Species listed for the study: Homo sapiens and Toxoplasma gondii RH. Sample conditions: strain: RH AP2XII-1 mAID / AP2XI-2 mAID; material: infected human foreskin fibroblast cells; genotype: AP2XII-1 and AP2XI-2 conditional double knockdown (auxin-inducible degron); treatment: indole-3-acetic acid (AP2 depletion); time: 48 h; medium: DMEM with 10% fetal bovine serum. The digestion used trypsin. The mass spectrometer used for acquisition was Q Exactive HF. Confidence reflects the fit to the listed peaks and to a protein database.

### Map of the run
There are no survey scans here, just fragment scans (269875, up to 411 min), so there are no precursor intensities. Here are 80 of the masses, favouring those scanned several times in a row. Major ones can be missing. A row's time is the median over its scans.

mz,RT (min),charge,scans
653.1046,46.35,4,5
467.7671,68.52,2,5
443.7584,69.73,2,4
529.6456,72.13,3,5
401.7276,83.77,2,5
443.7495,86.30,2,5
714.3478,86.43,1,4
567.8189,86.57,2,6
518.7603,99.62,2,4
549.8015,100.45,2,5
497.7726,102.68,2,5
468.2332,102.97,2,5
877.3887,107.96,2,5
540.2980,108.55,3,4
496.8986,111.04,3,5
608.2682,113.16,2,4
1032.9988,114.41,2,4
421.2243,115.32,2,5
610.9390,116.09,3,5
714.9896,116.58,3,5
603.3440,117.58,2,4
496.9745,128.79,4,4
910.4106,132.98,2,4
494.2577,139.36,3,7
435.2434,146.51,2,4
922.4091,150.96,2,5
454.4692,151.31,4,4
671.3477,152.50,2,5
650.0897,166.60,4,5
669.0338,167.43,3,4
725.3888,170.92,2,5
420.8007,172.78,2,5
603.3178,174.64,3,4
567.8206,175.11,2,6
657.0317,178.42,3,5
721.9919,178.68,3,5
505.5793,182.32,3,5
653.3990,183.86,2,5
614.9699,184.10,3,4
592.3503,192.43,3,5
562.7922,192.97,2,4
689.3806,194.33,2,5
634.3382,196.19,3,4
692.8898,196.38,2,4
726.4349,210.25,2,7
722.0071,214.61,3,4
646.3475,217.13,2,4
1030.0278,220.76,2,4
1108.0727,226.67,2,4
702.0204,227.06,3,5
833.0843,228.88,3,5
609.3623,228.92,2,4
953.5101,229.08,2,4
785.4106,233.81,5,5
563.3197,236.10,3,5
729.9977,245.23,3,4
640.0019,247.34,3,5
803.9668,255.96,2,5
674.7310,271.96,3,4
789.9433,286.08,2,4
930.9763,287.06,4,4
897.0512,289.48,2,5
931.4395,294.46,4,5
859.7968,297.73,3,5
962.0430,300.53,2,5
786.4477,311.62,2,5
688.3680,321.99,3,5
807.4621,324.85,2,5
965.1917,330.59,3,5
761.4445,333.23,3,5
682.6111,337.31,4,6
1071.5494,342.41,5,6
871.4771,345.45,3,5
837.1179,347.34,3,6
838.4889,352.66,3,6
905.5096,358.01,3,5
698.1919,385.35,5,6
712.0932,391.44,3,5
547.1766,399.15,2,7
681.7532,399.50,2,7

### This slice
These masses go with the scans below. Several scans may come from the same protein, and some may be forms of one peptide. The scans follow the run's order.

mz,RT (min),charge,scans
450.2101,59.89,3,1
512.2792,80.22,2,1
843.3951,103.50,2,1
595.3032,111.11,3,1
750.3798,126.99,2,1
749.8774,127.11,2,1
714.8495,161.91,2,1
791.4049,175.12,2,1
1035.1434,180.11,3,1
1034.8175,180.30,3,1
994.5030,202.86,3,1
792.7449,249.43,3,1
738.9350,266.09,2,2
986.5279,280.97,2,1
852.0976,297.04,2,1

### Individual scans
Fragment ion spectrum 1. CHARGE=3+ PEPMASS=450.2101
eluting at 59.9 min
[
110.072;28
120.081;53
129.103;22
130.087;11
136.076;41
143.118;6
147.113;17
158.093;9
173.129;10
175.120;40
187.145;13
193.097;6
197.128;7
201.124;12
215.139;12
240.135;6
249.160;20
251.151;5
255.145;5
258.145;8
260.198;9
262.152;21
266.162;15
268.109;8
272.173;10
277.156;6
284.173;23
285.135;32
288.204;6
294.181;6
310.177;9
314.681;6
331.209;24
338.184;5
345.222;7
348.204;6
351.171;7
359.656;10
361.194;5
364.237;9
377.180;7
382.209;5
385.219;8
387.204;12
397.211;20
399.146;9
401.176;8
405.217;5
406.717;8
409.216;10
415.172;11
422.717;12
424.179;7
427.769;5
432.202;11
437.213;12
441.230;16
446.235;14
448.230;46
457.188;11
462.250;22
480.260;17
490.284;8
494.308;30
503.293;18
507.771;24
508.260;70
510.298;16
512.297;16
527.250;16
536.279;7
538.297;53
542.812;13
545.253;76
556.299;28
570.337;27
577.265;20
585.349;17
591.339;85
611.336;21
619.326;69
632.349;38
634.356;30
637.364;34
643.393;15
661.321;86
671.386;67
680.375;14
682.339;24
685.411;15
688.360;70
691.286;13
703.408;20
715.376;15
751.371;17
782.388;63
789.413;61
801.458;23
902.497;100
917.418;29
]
Match: FHFGDSLC(cam)THK
Certainty: 90%
Runners-up: none in contention
Interpreted peaks: 545.253 is y4+, 120.081 is imm F, 285.135 is b2+, 917.418 is y8+, 110.072 is imm H, 284.173 is y2+, 129.103 is y1-H2O+, 147.113 is y1+, 266.162 is y2-H2O+, 691.286 is b6+, 130.087 is y1-NH3+, 432.202 is b3+, 385.219 is y3+

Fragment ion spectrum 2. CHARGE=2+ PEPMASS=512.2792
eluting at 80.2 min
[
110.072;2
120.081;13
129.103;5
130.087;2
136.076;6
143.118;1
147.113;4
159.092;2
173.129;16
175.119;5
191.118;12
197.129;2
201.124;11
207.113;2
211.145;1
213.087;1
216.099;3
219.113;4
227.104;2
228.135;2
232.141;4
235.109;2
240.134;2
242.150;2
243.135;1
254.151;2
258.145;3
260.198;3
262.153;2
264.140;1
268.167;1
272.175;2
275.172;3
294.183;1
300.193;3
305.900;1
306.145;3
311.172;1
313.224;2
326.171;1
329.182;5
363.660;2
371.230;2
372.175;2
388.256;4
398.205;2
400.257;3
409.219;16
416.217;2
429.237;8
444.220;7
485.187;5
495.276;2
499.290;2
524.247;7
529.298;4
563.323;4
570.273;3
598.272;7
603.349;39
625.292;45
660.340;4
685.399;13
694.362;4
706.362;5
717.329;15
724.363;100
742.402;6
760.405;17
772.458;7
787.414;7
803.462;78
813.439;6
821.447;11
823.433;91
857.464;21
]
Match: SLVVTDFSR
Certainty: 99%
Runners-up: none in contention
Interpreted peaks: 724.363 is y6+, 823.433 is y7+, 625.292 is y5+, 173.129 is a2+, 409.219 is y3+, 120.081 is imm F, 201.124 is b2+, 524.247 is y4+, 175.119 is y1+, 300.193 is b3+, 262.153 is y2+, 235.109 is internal FS, 207.113 is internal FS-CO

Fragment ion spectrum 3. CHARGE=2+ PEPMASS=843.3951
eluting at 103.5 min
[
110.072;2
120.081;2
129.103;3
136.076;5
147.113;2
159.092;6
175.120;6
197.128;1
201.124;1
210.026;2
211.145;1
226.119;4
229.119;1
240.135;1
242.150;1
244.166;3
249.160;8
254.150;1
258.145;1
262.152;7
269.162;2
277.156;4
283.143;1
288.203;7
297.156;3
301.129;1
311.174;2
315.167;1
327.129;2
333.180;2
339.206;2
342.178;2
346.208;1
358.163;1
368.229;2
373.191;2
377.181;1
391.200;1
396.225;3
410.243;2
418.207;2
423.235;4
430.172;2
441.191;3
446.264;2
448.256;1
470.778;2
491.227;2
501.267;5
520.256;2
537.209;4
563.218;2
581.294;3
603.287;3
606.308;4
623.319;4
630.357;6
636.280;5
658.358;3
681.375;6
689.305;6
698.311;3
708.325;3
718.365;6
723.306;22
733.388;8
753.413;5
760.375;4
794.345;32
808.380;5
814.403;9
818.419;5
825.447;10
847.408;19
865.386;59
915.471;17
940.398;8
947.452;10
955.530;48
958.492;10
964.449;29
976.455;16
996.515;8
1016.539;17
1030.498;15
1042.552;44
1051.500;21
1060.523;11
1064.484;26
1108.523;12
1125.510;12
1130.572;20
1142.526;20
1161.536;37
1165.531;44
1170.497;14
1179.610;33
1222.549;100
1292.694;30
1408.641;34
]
Match: LYWGGGSVAASVC(cam)DSR at M+1
Certainty: 99%
Runners-up: none in contention
Interpreted peaks: 1222.549 is y13+, 865.386 is y8+, 1165.531 is y12+, 1408.641 is y14+, 794.345 is y7+, 964.449 is y9+, 723.306 is y6+, 1051.500 is y10+, 1130.572 is b12-H2O+, 1108.523 is y11+, 249.160 is a2+, 262.152 is y2+, 159.092 is imm W, 175.120 is y1+, 636.280 is y5+, 136.076 is imm Y, 277.156 is b2+, 537.209 is y4+, 520.256 is b4+, 258.145 is internal SVA, 242.150 is internal VAA, 240.135 is internal SVA-H2O, 377.181 is y3+, 301.129 is internal WGG, 315.167 is internal GSVA

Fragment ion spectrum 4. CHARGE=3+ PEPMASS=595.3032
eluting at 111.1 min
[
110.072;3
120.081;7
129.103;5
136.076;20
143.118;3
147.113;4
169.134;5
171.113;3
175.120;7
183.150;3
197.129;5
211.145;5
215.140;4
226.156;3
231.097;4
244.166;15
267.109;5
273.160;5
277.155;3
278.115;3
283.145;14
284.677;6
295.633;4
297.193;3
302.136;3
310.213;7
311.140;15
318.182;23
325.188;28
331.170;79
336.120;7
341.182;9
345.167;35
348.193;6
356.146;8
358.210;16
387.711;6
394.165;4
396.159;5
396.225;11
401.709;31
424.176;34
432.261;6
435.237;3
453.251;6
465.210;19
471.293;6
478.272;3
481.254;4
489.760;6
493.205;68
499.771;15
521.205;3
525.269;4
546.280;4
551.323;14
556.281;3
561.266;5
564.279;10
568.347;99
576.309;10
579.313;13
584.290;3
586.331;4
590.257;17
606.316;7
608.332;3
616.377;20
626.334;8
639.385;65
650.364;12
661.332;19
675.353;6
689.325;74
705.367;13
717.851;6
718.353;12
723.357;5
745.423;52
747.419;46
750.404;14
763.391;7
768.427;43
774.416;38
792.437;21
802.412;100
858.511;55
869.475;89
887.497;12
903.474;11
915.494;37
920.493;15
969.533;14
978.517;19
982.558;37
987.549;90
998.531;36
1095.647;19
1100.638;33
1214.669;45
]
Match: YGDAYNLEIEAIKER
Certainty: 99%
Runners-up: none in contention
Interpreted peaks: 802.412 is y14-NH3++, 987.549 is y8+, 858.511 is y7+, 745.423 is y6+, 1214.669 is y10+, 1100.638 is y9+, 136.076 is imm Y, 616.377 is y5+, 969.533 is y8-H2O+, 336.120 is b3+, 175.120 is y1+, 432.261 is y3+

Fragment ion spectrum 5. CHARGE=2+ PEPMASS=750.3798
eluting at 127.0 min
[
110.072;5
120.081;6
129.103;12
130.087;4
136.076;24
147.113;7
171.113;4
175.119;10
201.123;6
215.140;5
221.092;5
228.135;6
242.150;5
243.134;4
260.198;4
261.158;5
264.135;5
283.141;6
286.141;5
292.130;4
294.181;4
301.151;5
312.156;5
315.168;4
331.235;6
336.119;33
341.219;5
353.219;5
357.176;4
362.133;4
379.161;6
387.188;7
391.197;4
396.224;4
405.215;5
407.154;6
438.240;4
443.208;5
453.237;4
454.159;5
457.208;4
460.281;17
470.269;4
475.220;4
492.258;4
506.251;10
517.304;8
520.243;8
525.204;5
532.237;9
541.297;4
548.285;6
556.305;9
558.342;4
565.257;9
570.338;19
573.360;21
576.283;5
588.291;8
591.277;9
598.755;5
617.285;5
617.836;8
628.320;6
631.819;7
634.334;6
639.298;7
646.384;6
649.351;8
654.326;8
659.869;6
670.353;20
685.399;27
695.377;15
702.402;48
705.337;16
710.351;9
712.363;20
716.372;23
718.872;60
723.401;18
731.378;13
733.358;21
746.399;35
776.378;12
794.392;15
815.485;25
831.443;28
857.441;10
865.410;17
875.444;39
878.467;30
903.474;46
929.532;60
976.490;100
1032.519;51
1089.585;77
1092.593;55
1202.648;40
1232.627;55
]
Match: YGDAYNLEIEAIK at M+1
Certainty: 99%
Runners-up: none in contention
Interpreted peaks: 929.532 is y8+, 1092.593 is y9+, 702.402 is y6+, 336.119 is b3+, 815.485 is y7+, 136.076 is imm Y, 573.360 is y5+, 460.281 is y4+, 129.103 is y1-H2O+, 520.243 is internal YNLE, 147.113 is y1+, 331.235 is y3+, 407.154 is b4+, 379.161 is a4+, 221.092 is b2+, 260.198 is y2+, 357.176 is internal NLE, 130.087 is y1-NH3+, 391.197 is internal YNL

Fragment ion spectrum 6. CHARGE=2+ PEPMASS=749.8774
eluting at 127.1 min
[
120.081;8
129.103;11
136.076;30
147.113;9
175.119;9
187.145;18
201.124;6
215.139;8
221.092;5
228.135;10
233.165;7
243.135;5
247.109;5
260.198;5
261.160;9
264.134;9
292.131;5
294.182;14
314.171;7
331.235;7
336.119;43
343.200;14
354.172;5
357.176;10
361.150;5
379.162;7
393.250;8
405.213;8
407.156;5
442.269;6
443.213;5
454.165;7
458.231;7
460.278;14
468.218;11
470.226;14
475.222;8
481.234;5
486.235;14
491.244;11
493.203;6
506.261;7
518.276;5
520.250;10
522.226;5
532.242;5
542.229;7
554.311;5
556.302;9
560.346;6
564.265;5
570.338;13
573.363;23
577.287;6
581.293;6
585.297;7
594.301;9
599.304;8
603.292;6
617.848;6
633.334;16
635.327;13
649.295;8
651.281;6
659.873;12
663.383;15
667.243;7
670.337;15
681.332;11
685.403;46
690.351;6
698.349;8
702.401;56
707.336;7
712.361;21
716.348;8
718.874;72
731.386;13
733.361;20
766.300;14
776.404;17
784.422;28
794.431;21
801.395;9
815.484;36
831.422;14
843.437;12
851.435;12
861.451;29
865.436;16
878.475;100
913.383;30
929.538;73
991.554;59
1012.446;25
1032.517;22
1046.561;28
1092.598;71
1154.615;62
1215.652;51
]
Compared with scan 4, the neutral mass is about 285.15 Da lighter. Shared peaks include that scan's b3+. Moved by the same mass: scan 4's y3+ to 147.113 (y1+ here), y5+ to 331.235 (y3+ here), y6+ to 460.278 (y4+ here), y7+ to 573.363 (y5+ here), y8+ to 702.401 (y6+ here).
Match: YGDAYNLEIEAIK
Certainty: 99%
Runners-up: none in contention
Interpreted peaks: 929.538 is y8+, 1092.598 is y9+, 702.401 is y6+, 336.119 is b3+, 815.484 is y7+, 136.076 is imm Y, 573.363 is y5+, 460.278 is y4+, 129.103 is y1-H2O+, 357.176 is internal NLE, 147.113 is y1+, 314.171 is internal IEA, 667.243 is b6-NH3+, 331.235 is y3+, 379.162 is a4+, 442.269 is y4-H2O+, 407.156 is b4+, 260.198 is y2+, 221.092 is b2+, 443.213 is internal EIEA
Likely also present: TLQYLSQGNVVFK (2+), giving 215.139 is b2+, 294.182 is y2+, 343.200 is b3+, 393.250 is y3+, 506.261 is b4+, 663.383 is y6+, 878.475 is y8+, 991.554 is y9+

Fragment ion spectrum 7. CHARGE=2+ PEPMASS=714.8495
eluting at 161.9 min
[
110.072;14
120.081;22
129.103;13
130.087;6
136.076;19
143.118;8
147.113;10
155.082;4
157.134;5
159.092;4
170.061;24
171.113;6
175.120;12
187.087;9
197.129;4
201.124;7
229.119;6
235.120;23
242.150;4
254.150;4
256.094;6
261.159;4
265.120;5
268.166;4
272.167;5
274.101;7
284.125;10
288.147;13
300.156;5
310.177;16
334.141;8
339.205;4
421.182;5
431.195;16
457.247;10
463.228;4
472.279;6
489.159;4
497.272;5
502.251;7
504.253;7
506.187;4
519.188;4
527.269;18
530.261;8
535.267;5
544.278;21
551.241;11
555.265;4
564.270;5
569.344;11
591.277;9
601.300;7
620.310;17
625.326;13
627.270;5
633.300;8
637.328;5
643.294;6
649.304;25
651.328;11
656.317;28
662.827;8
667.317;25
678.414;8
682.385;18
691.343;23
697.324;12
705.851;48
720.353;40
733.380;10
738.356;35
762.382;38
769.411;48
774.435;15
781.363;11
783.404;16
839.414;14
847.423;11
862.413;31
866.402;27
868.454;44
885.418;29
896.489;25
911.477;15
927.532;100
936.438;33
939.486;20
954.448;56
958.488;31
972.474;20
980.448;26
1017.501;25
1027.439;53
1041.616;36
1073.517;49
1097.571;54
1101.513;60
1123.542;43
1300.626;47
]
Match: HPADFVAFSFYK
Certainty: 90%
Runners-up: none in contention
Interpreted peaks: 1101.513 is b10-H2O+, 954.448 is b9-H2O+, 705.851 is precursor-H2O++, 1123.542 is y9+, 720.353 is b7-H2O+, 762.382 is y6+, 738.356 is b7+, 885.418 is b8+, 649.304 is b6-H2O+, 667.317 is b6+, 691.343 is y5+, 235.120 is b2+, 120.081 is imm F, 544.278 is y4+, 972.474 is b9+, 136.076 is imm Y, 431.195 is internal PADF, 310.177 is y2+, 110.072 is imm H, 129.103 is y1-H2O+, 288.147 is b3-H2O+, 284.125 is internal PAD, 457.247 is y3+, 147.113 is y1+, 334.141 is internal ADF, 530.261 is internal PADFV, 601.300 is internal PADFVA, 130.087 is y1-NH3+, 421.182 is b4+, 637.328 is y11-H2O++

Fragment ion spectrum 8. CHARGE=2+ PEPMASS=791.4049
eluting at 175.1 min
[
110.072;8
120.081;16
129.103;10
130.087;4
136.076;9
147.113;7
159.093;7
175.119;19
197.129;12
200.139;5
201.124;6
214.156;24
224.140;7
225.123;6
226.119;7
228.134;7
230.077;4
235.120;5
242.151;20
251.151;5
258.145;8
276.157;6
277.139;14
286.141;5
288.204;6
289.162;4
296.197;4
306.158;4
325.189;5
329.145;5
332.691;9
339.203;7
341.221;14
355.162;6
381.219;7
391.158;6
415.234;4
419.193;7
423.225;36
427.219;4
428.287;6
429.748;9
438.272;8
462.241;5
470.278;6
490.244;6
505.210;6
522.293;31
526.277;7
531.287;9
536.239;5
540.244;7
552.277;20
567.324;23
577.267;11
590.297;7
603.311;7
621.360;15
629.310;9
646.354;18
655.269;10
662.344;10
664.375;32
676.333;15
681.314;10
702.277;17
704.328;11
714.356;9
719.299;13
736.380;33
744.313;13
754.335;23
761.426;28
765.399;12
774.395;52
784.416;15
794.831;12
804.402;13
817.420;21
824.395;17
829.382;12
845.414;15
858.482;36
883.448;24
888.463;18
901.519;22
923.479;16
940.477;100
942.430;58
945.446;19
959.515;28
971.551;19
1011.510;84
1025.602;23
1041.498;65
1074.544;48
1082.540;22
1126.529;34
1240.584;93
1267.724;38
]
Match: QLVNDAGFDVVFEK at M+1
Certainty: 99%
Runners-up: none in contention
Interpreted peaks: 940.477 is y8+, 1240.584 is y11+, 1011.510 is y9+, 1041.498 is b10-H2O+, 942.430 is b9-H2O+, 423.225 is y3+, 1126.529 is y10+, 736.380 is y6+, 522.293 is y4+, 883.448 is y7+, 214.156 is a2+, 817.420 is a8+, 242.151 is b2+, 552.277 is b5-H2O+, 120.081 is imm F, 621.360 is y5+, 845.414 is b8+, 341.221 is b3+, 681.314 is b7-NH3+, 129.103 is y1-H2O+, 258.145 is y2-H2O+, 224.140 is b2-H2O+, 419.193 is internal GFDV, 147.113 is y1+, 276.157 is y2+, 225.123 is b2-NH3+, 329.145 is internal VND, 130.087 is y1-NH3+, 230.077 is internal ND

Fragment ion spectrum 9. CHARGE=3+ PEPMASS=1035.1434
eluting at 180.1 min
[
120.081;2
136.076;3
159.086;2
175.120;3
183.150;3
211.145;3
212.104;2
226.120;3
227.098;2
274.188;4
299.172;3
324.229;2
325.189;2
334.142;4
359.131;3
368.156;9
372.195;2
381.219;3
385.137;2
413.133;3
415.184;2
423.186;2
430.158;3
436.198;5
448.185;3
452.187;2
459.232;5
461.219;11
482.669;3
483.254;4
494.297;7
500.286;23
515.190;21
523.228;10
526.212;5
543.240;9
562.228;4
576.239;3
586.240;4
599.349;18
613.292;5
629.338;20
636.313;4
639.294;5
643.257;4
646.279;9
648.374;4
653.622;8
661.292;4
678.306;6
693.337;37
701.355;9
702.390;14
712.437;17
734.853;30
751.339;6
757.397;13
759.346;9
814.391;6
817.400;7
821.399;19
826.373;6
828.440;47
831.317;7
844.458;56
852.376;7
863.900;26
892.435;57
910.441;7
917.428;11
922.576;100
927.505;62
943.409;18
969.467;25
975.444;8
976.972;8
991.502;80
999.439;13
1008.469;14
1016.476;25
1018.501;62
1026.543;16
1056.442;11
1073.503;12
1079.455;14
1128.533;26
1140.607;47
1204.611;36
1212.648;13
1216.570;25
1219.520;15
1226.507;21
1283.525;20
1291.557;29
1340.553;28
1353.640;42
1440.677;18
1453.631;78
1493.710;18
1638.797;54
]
Match: YSTAYAATQ(deam)LFASSEASHAEGDPLAEASTR
Certainty: 30%
Runners-up: YSTAYAATQLFASSEASHAEGDPLAEASTR at M+1, probability 15%; something unlisted, probability 55%
Interpreted peaks for the first candidate: 844.458 is y8+, 1353.640 is y13+, 1128.533 is y11-NH3+, 1216.570 is y12+, 1440.677 is y14+, 1493.710 is y15-H2O+, 1008.469 is y20-NH3++, 1073.503 is y21++, 334.142 is b3-H2O+, 586.240 is b5+, 175.120 is y1+, 136.076 is imm Y, 423.186 is b4+, 120.081 is imm F

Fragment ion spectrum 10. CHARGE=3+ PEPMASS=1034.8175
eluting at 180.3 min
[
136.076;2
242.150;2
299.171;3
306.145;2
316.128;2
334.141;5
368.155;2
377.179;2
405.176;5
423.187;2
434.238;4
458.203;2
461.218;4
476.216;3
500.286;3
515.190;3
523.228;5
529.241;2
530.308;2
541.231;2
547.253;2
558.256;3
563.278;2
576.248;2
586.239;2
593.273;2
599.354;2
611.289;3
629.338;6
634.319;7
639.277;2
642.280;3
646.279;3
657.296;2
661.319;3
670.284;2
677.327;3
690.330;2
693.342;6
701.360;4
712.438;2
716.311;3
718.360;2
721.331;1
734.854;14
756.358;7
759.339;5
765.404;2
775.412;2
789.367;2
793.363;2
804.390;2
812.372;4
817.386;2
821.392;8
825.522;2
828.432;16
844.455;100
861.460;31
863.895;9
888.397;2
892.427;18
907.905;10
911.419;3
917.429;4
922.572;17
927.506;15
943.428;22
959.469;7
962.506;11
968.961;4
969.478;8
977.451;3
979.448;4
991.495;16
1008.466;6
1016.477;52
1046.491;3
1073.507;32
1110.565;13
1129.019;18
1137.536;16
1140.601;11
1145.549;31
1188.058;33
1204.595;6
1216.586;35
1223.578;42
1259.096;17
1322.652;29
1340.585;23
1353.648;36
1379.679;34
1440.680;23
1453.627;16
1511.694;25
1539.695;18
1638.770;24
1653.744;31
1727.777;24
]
Match: YSTAYAATQLFASSEASHAEGDPLAEASTR
Certainty: 99%
Runners-up: none in contention
Interpreted peaks: 844.455 is y8+, 1223.578 is y24++, 1353.648 is y13+, 1216.586 is y12+, 1188.058 is y23++, 1073.507 is y21++, 1145.549 is y11+, 1511.694 is y15+, 1727.777 is y17+, 1440.680 is y14+, 943.428 is y19++, 1129.019 is y22-NH3++, 1259.096 is y25++, 1137.536 is y22++, 907.905 is y18++, 959.469 is y9+, 634.319 is y6+, 756.358 is y15++, 1008.466 is y20-NH3++, 334.141 is b3-H2O+, 405.176 is b4-H2O+, 979.448 is b19++, 434.238 is y4+, 812.372 is y16-NH3++, 677.327 is y13++, 558.256 is a5+, 423.187 is b4+, 136.076 is imm Y, 657.296 is b6+, 306.145 is internal AYA, 377.179 is internal AYAA, 586.239 is b5+, 563.278 is y5+, 242.150 is internal QL, 639.277 is b6-H2O+

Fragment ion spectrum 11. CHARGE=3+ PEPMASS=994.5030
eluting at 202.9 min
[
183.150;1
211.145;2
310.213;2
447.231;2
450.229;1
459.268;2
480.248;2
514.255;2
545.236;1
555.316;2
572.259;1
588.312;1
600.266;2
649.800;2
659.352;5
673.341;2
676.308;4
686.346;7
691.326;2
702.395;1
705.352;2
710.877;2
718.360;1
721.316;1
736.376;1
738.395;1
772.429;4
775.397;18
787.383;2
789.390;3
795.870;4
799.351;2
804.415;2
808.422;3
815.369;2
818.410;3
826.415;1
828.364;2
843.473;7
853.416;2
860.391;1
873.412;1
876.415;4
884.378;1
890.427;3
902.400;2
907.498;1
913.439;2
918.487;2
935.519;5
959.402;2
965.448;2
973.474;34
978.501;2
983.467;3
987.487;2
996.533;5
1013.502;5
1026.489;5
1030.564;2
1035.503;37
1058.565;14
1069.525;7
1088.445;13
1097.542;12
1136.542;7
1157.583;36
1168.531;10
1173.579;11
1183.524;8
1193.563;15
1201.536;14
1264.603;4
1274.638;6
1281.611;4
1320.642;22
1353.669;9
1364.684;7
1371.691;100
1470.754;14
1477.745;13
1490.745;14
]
Match: ELSGDANQSGEIPLVVPTDSQALAEAAAAR at M+1
Certainty: 99%
Runners-up: none in contention
Interpreted peaks: 1371.691 is y14+, 1201.536 is b12+, 1470.754 is y15+, 1490.745 is precursor++, 1058.565 is y11+, 1088.445 is b11+, 1173.579 is y12+, 1353.669 is y14-H2O+, 1183.524 is b12-H2O+, 686.346 is y14++, 843.473 is y9+, 1274.638 is y13+, 659.352 is y7+, 772.429 is y8+, 815.369 is b8+, 959.402 is b10+, 600.266 is internal PTDSQA, 310.213 is internal PLV, 902.400 is b9+, 459.268 is y5+, 588.312 is y6+, 884.378 is b9-H2O+

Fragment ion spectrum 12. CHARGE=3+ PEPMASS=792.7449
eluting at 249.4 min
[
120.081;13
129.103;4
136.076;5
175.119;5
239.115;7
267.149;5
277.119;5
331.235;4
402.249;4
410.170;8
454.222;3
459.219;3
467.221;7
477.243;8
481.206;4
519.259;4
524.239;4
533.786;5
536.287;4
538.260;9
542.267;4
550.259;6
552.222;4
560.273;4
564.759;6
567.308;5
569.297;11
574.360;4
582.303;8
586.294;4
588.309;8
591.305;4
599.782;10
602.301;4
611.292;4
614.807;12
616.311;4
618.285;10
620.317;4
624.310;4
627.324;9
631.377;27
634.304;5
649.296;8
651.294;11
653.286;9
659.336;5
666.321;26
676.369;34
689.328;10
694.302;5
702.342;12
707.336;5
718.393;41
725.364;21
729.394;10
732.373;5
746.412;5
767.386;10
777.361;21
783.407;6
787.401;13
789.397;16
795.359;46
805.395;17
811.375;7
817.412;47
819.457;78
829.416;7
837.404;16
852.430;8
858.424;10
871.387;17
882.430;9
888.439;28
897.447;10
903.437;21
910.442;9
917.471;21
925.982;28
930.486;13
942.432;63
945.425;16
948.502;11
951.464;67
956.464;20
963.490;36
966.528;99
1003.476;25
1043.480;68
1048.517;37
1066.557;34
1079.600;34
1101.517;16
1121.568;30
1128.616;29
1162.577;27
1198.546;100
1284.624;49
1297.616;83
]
Match: FFDAPEKEYAVIFTSGATAALK
Certainty: 90%
Runners-up: none in contention
Interpreted peaks: 1198.546 is b10+, 966.528 is y10+, 1297.616 is b11+, 819.457 is y9+, 1079.600 is y11+, 631.377 is y7+, 120.081 is imm F, 948.502 is y18++, 599.782 is b10++, 649.296 is b11++, 410.170 is b3+, 136.076 is imm Y, 267.149 is a2+, 481.206 is b4+, 129.103 is y1-H2O+, 574.360 is y6+, 331.235 is y3+
Likely also present: EFIKDILNEDLTFEQAYER (3+), giving 175.119 is y1+, 277.119 is b2+, 467.221 is y3+, 538.260 is y4+, 666.321 is y5+, 746.412 is b6+, 795.359 is y6+, 942.432 is y7+, 1043.480 is y8+

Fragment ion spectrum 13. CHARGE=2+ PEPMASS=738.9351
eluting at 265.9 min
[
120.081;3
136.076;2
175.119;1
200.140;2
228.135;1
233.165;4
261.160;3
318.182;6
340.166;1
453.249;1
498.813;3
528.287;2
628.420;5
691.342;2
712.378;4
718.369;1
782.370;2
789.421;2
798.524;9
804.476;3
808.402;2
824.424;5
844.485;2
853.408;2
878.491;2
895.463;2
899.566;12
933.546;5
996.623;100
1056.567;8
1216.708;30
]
Match: IFGYPTGLGALLVR
Certainty: 99%
Runners-up: none in contention
Interpreted peaks: 996.623 is y10+, 1216.708 is y12+, 899.566 is y9+, 798.524 is y8+, 318.182 is b3+, 628.420 is y6+, 233.165 is a2+, 261.160 is b2+, 498.813 is y10++, 120.081 is imm F, 136.076 is imm Y, 228.135 is internal GLG, 175.119 is y1+

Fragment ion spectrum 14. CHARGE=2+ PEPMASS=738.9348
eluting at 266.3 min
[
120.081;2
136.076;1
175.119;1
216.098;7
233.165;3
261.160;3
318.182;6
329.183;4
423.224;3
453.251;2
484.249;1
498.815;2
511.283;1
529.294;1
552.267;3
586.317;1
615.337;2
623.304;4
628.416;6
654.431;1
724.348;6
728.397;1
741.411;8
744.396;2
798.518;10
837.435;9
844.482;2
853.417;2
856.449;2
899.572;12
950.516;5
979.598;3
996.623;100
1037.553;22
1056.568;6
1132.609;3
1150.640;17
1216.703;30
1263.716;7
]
Same precursor as scan 13 and at about the same time. Recurring here: that scan's b3+, y1+, y6+, y8+, y9+, y10+, y10++ and y12+.
Match: IFGYPTGLGALLVR
Certainty: 99%
Runners-up: none in contention
Interpreted peaks: 996.623 is y10+, 1216.703 is y12+, 899.572 is y9+, 798.518 is y8+, 318.182 is b3+, 628.416 is y6+, 233.165 is a2+, 261.160 is b2+, 979.598 is y10-NH3+, 498.815 is y10++, 120.081 is imm F, 136.076 is imm Y, 175.119 is y1+
Likely also present: SQIISLLTAEFEK (2+), giving 216.098 is b2+, 329.183 is b3+, 423.224 is y3+, 552.267 is y4+, 623.304 is y5+, 724.348 is y6+, 837.435 is y7+, 950.516 is y8+, 1037.553 is y9+, 1150.640 is y10+, 1263.716 is y11+

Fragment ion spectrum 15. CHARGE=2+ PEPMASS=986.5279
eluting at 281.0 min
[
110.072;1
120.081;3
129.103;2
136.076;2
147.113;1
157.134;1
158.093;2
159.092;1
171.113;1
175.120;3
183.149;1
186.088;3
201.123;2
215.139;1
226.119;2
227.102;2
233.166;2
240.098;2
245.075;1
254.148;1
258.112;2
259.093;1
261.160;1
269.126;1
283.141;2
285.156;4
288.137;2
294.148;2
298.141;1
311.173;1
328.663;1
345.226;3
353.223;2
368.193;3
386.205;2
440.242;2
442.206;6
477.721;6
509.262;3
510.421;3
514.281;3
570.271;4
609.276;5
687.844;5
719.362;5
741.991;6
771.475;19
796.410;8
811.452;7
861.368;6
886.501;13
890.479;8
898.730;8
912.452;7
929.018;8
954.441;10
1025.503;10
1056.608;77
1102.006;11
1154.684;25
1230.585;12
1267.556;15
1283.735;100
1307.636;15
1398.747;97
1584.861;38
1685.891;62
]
Match: NAVTWDGGIGLDEALLGIR at M+2
Certainty: 99%
Runners-up: none in contention
Interpreted peaks: 1283.735 is y13+, 1056.608 is y10+, 1685.891 is y16+, 771.475 is y7+, 886.501 is y8+, 954.441 is b10-NH3+, 285.156 is b3+, 368.193 is b4-H2O+, 345.226 is y3+, 175.120 is y1+, 186.088 is b2+, 201.123 is internal VT, 386.205 is b4+, 158.093 is a2+, 288.137 is internal TW, 159.092 is imm W, 245.075 is internal DE, 171.113 is internal AV

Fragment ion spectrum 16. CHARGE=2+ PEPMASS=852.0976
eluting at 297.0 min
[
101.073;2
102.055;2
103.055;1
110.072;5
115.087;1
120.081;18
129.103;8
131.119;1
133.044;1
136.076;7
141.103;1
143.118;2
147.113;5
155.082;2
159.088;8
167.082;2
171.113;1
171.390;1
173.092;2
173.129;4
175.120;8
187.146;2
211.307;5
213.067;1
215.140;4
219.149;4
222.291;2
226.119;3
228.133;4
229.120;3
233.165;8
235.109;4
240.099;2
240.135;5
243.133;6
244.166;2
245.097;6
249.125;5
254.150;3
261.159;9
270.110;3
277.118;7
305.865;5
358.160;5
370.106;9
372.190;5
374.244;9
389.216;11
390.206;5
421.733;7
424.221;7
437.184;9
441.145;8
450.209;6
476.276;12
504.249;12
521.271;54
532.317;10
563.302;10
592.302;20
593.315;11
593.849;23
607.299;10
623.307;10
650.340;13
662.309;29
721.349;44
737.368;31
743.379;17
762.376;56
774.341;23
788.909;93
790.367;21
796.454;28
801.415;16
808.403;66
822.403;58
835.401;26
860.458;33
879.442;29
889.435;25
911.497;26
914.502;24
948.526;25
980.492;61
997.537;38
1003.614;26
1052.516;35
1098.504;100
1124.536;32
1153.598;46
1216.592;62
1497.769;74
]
Match: no reliable match

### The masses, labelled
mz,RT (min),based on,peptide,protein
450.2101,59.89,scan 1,FHFGDSLC(cam)THK,PMPCB
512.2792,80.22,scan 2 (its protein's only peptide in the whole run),SLVVTDFSR,Methyltransferase domain-containing protein (A0A0F7UWQ0) (rests on one peptide)
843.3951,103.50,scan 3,LYWGGGSVAASVC(cam)DSR at M+1,Cysteine desulfurase/selenocysteine lyase family PLP dependent transferase superfamily protein (A0A125YJ19)
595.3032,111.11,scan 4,YGDAYNLEIEAIKER,Cysteine desulfurase/selenocysteine lyase family PLP dependent transferase superfamily protein (A0A125YJ19)
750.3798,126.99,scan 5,YGDAYNLEIEAIK at M+1,Cysteine desulfurase/selenocysteine lyase family PLP dependent transferase superfamily protein (A0A125YJ19)
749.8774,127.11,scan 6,YGDAYNLEIEAIK,Cysteine desulfurase/selenocysteine lyase family PLP dependent transferase superfamily protein (A0A125YJ19)
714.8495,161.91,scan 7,HPADFVAFSFYK,Cysteine desulfurase/selenocysteine lyase family PLP dependent transferase superfamily protein (A0A125YJ19)
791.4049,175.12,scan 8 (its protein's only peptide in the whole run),QLVNDAGFDVVFEK at M+1,Methyltransferase domain-containing protein (A0A0F7UWQ0) (rests on one peptide)
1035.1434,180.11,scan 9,YSTAYAATQ(deam)LFASSEASHAEGDPLAEASTR (only a guess),"Cysteine desulfurase/selenocysteine lyase family PLP dependent transferase superfamily protein (A0A125YJ19), if the peptide is right"
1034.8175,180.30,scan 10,YSTAYAATQLFASSEASHAEGDPLAEASTR,Cysteine desulfurase/selenocysteine lyase family PLP dependent transferase superfamily protein (A0A125YJ19)
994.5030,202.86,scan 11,ELSGDANQSGEIPLVVPTDSQALAEAAAAR at M+1,Cysteine desulfurase/selenocysteine lyase family PLP dependent transferase superfamily protein (A0A125YJ19)
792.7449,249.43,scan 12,FFDAPEKEYAVIFTSGATAALK,Cysteine desulfurase/selenocysteine lyase family PLP dependent transferase superfamily protein (A0A125YJ19)
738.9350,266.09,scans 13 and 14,IFGYPTGLGALLVR,Cysteine desulfurase/selenocysteine lyase family PLP dependent transferase superfamily protein (A0A125YJ19)
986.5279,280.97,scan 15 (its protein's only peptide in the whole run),NAVTWDGGIGLDEALLGIR at M+2,Methyltransferase domain-containing protein (A0A0F7UWQ0) (rests on one peptide)
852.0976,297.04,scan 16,unknown,-

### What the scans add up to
- Scans 2, 8 and 15: 3 peptides of Methyltransferase domain-containing protein (BN1205_078485, A0A0F7UWQ0, Toxoplasma gondii). These scans cover residues 48-66, 101-109 and 214-227 of its 257 residues.
- Scans 3, 4, 5, 6, 7, 10, 11, 12, 13 and 14: 8 peptides of Cysteine desulfurase/selenocysteine lyase family PLP dependent transferase superfamily protein (TGVEG_300350, A0A125YJ19, Toxoplasma gondii). These scans cover residues 98-127, 188-217, 254-268, 331-352, 480-505 and 515-530 of its 736 residues. Scan 9 may belong here too.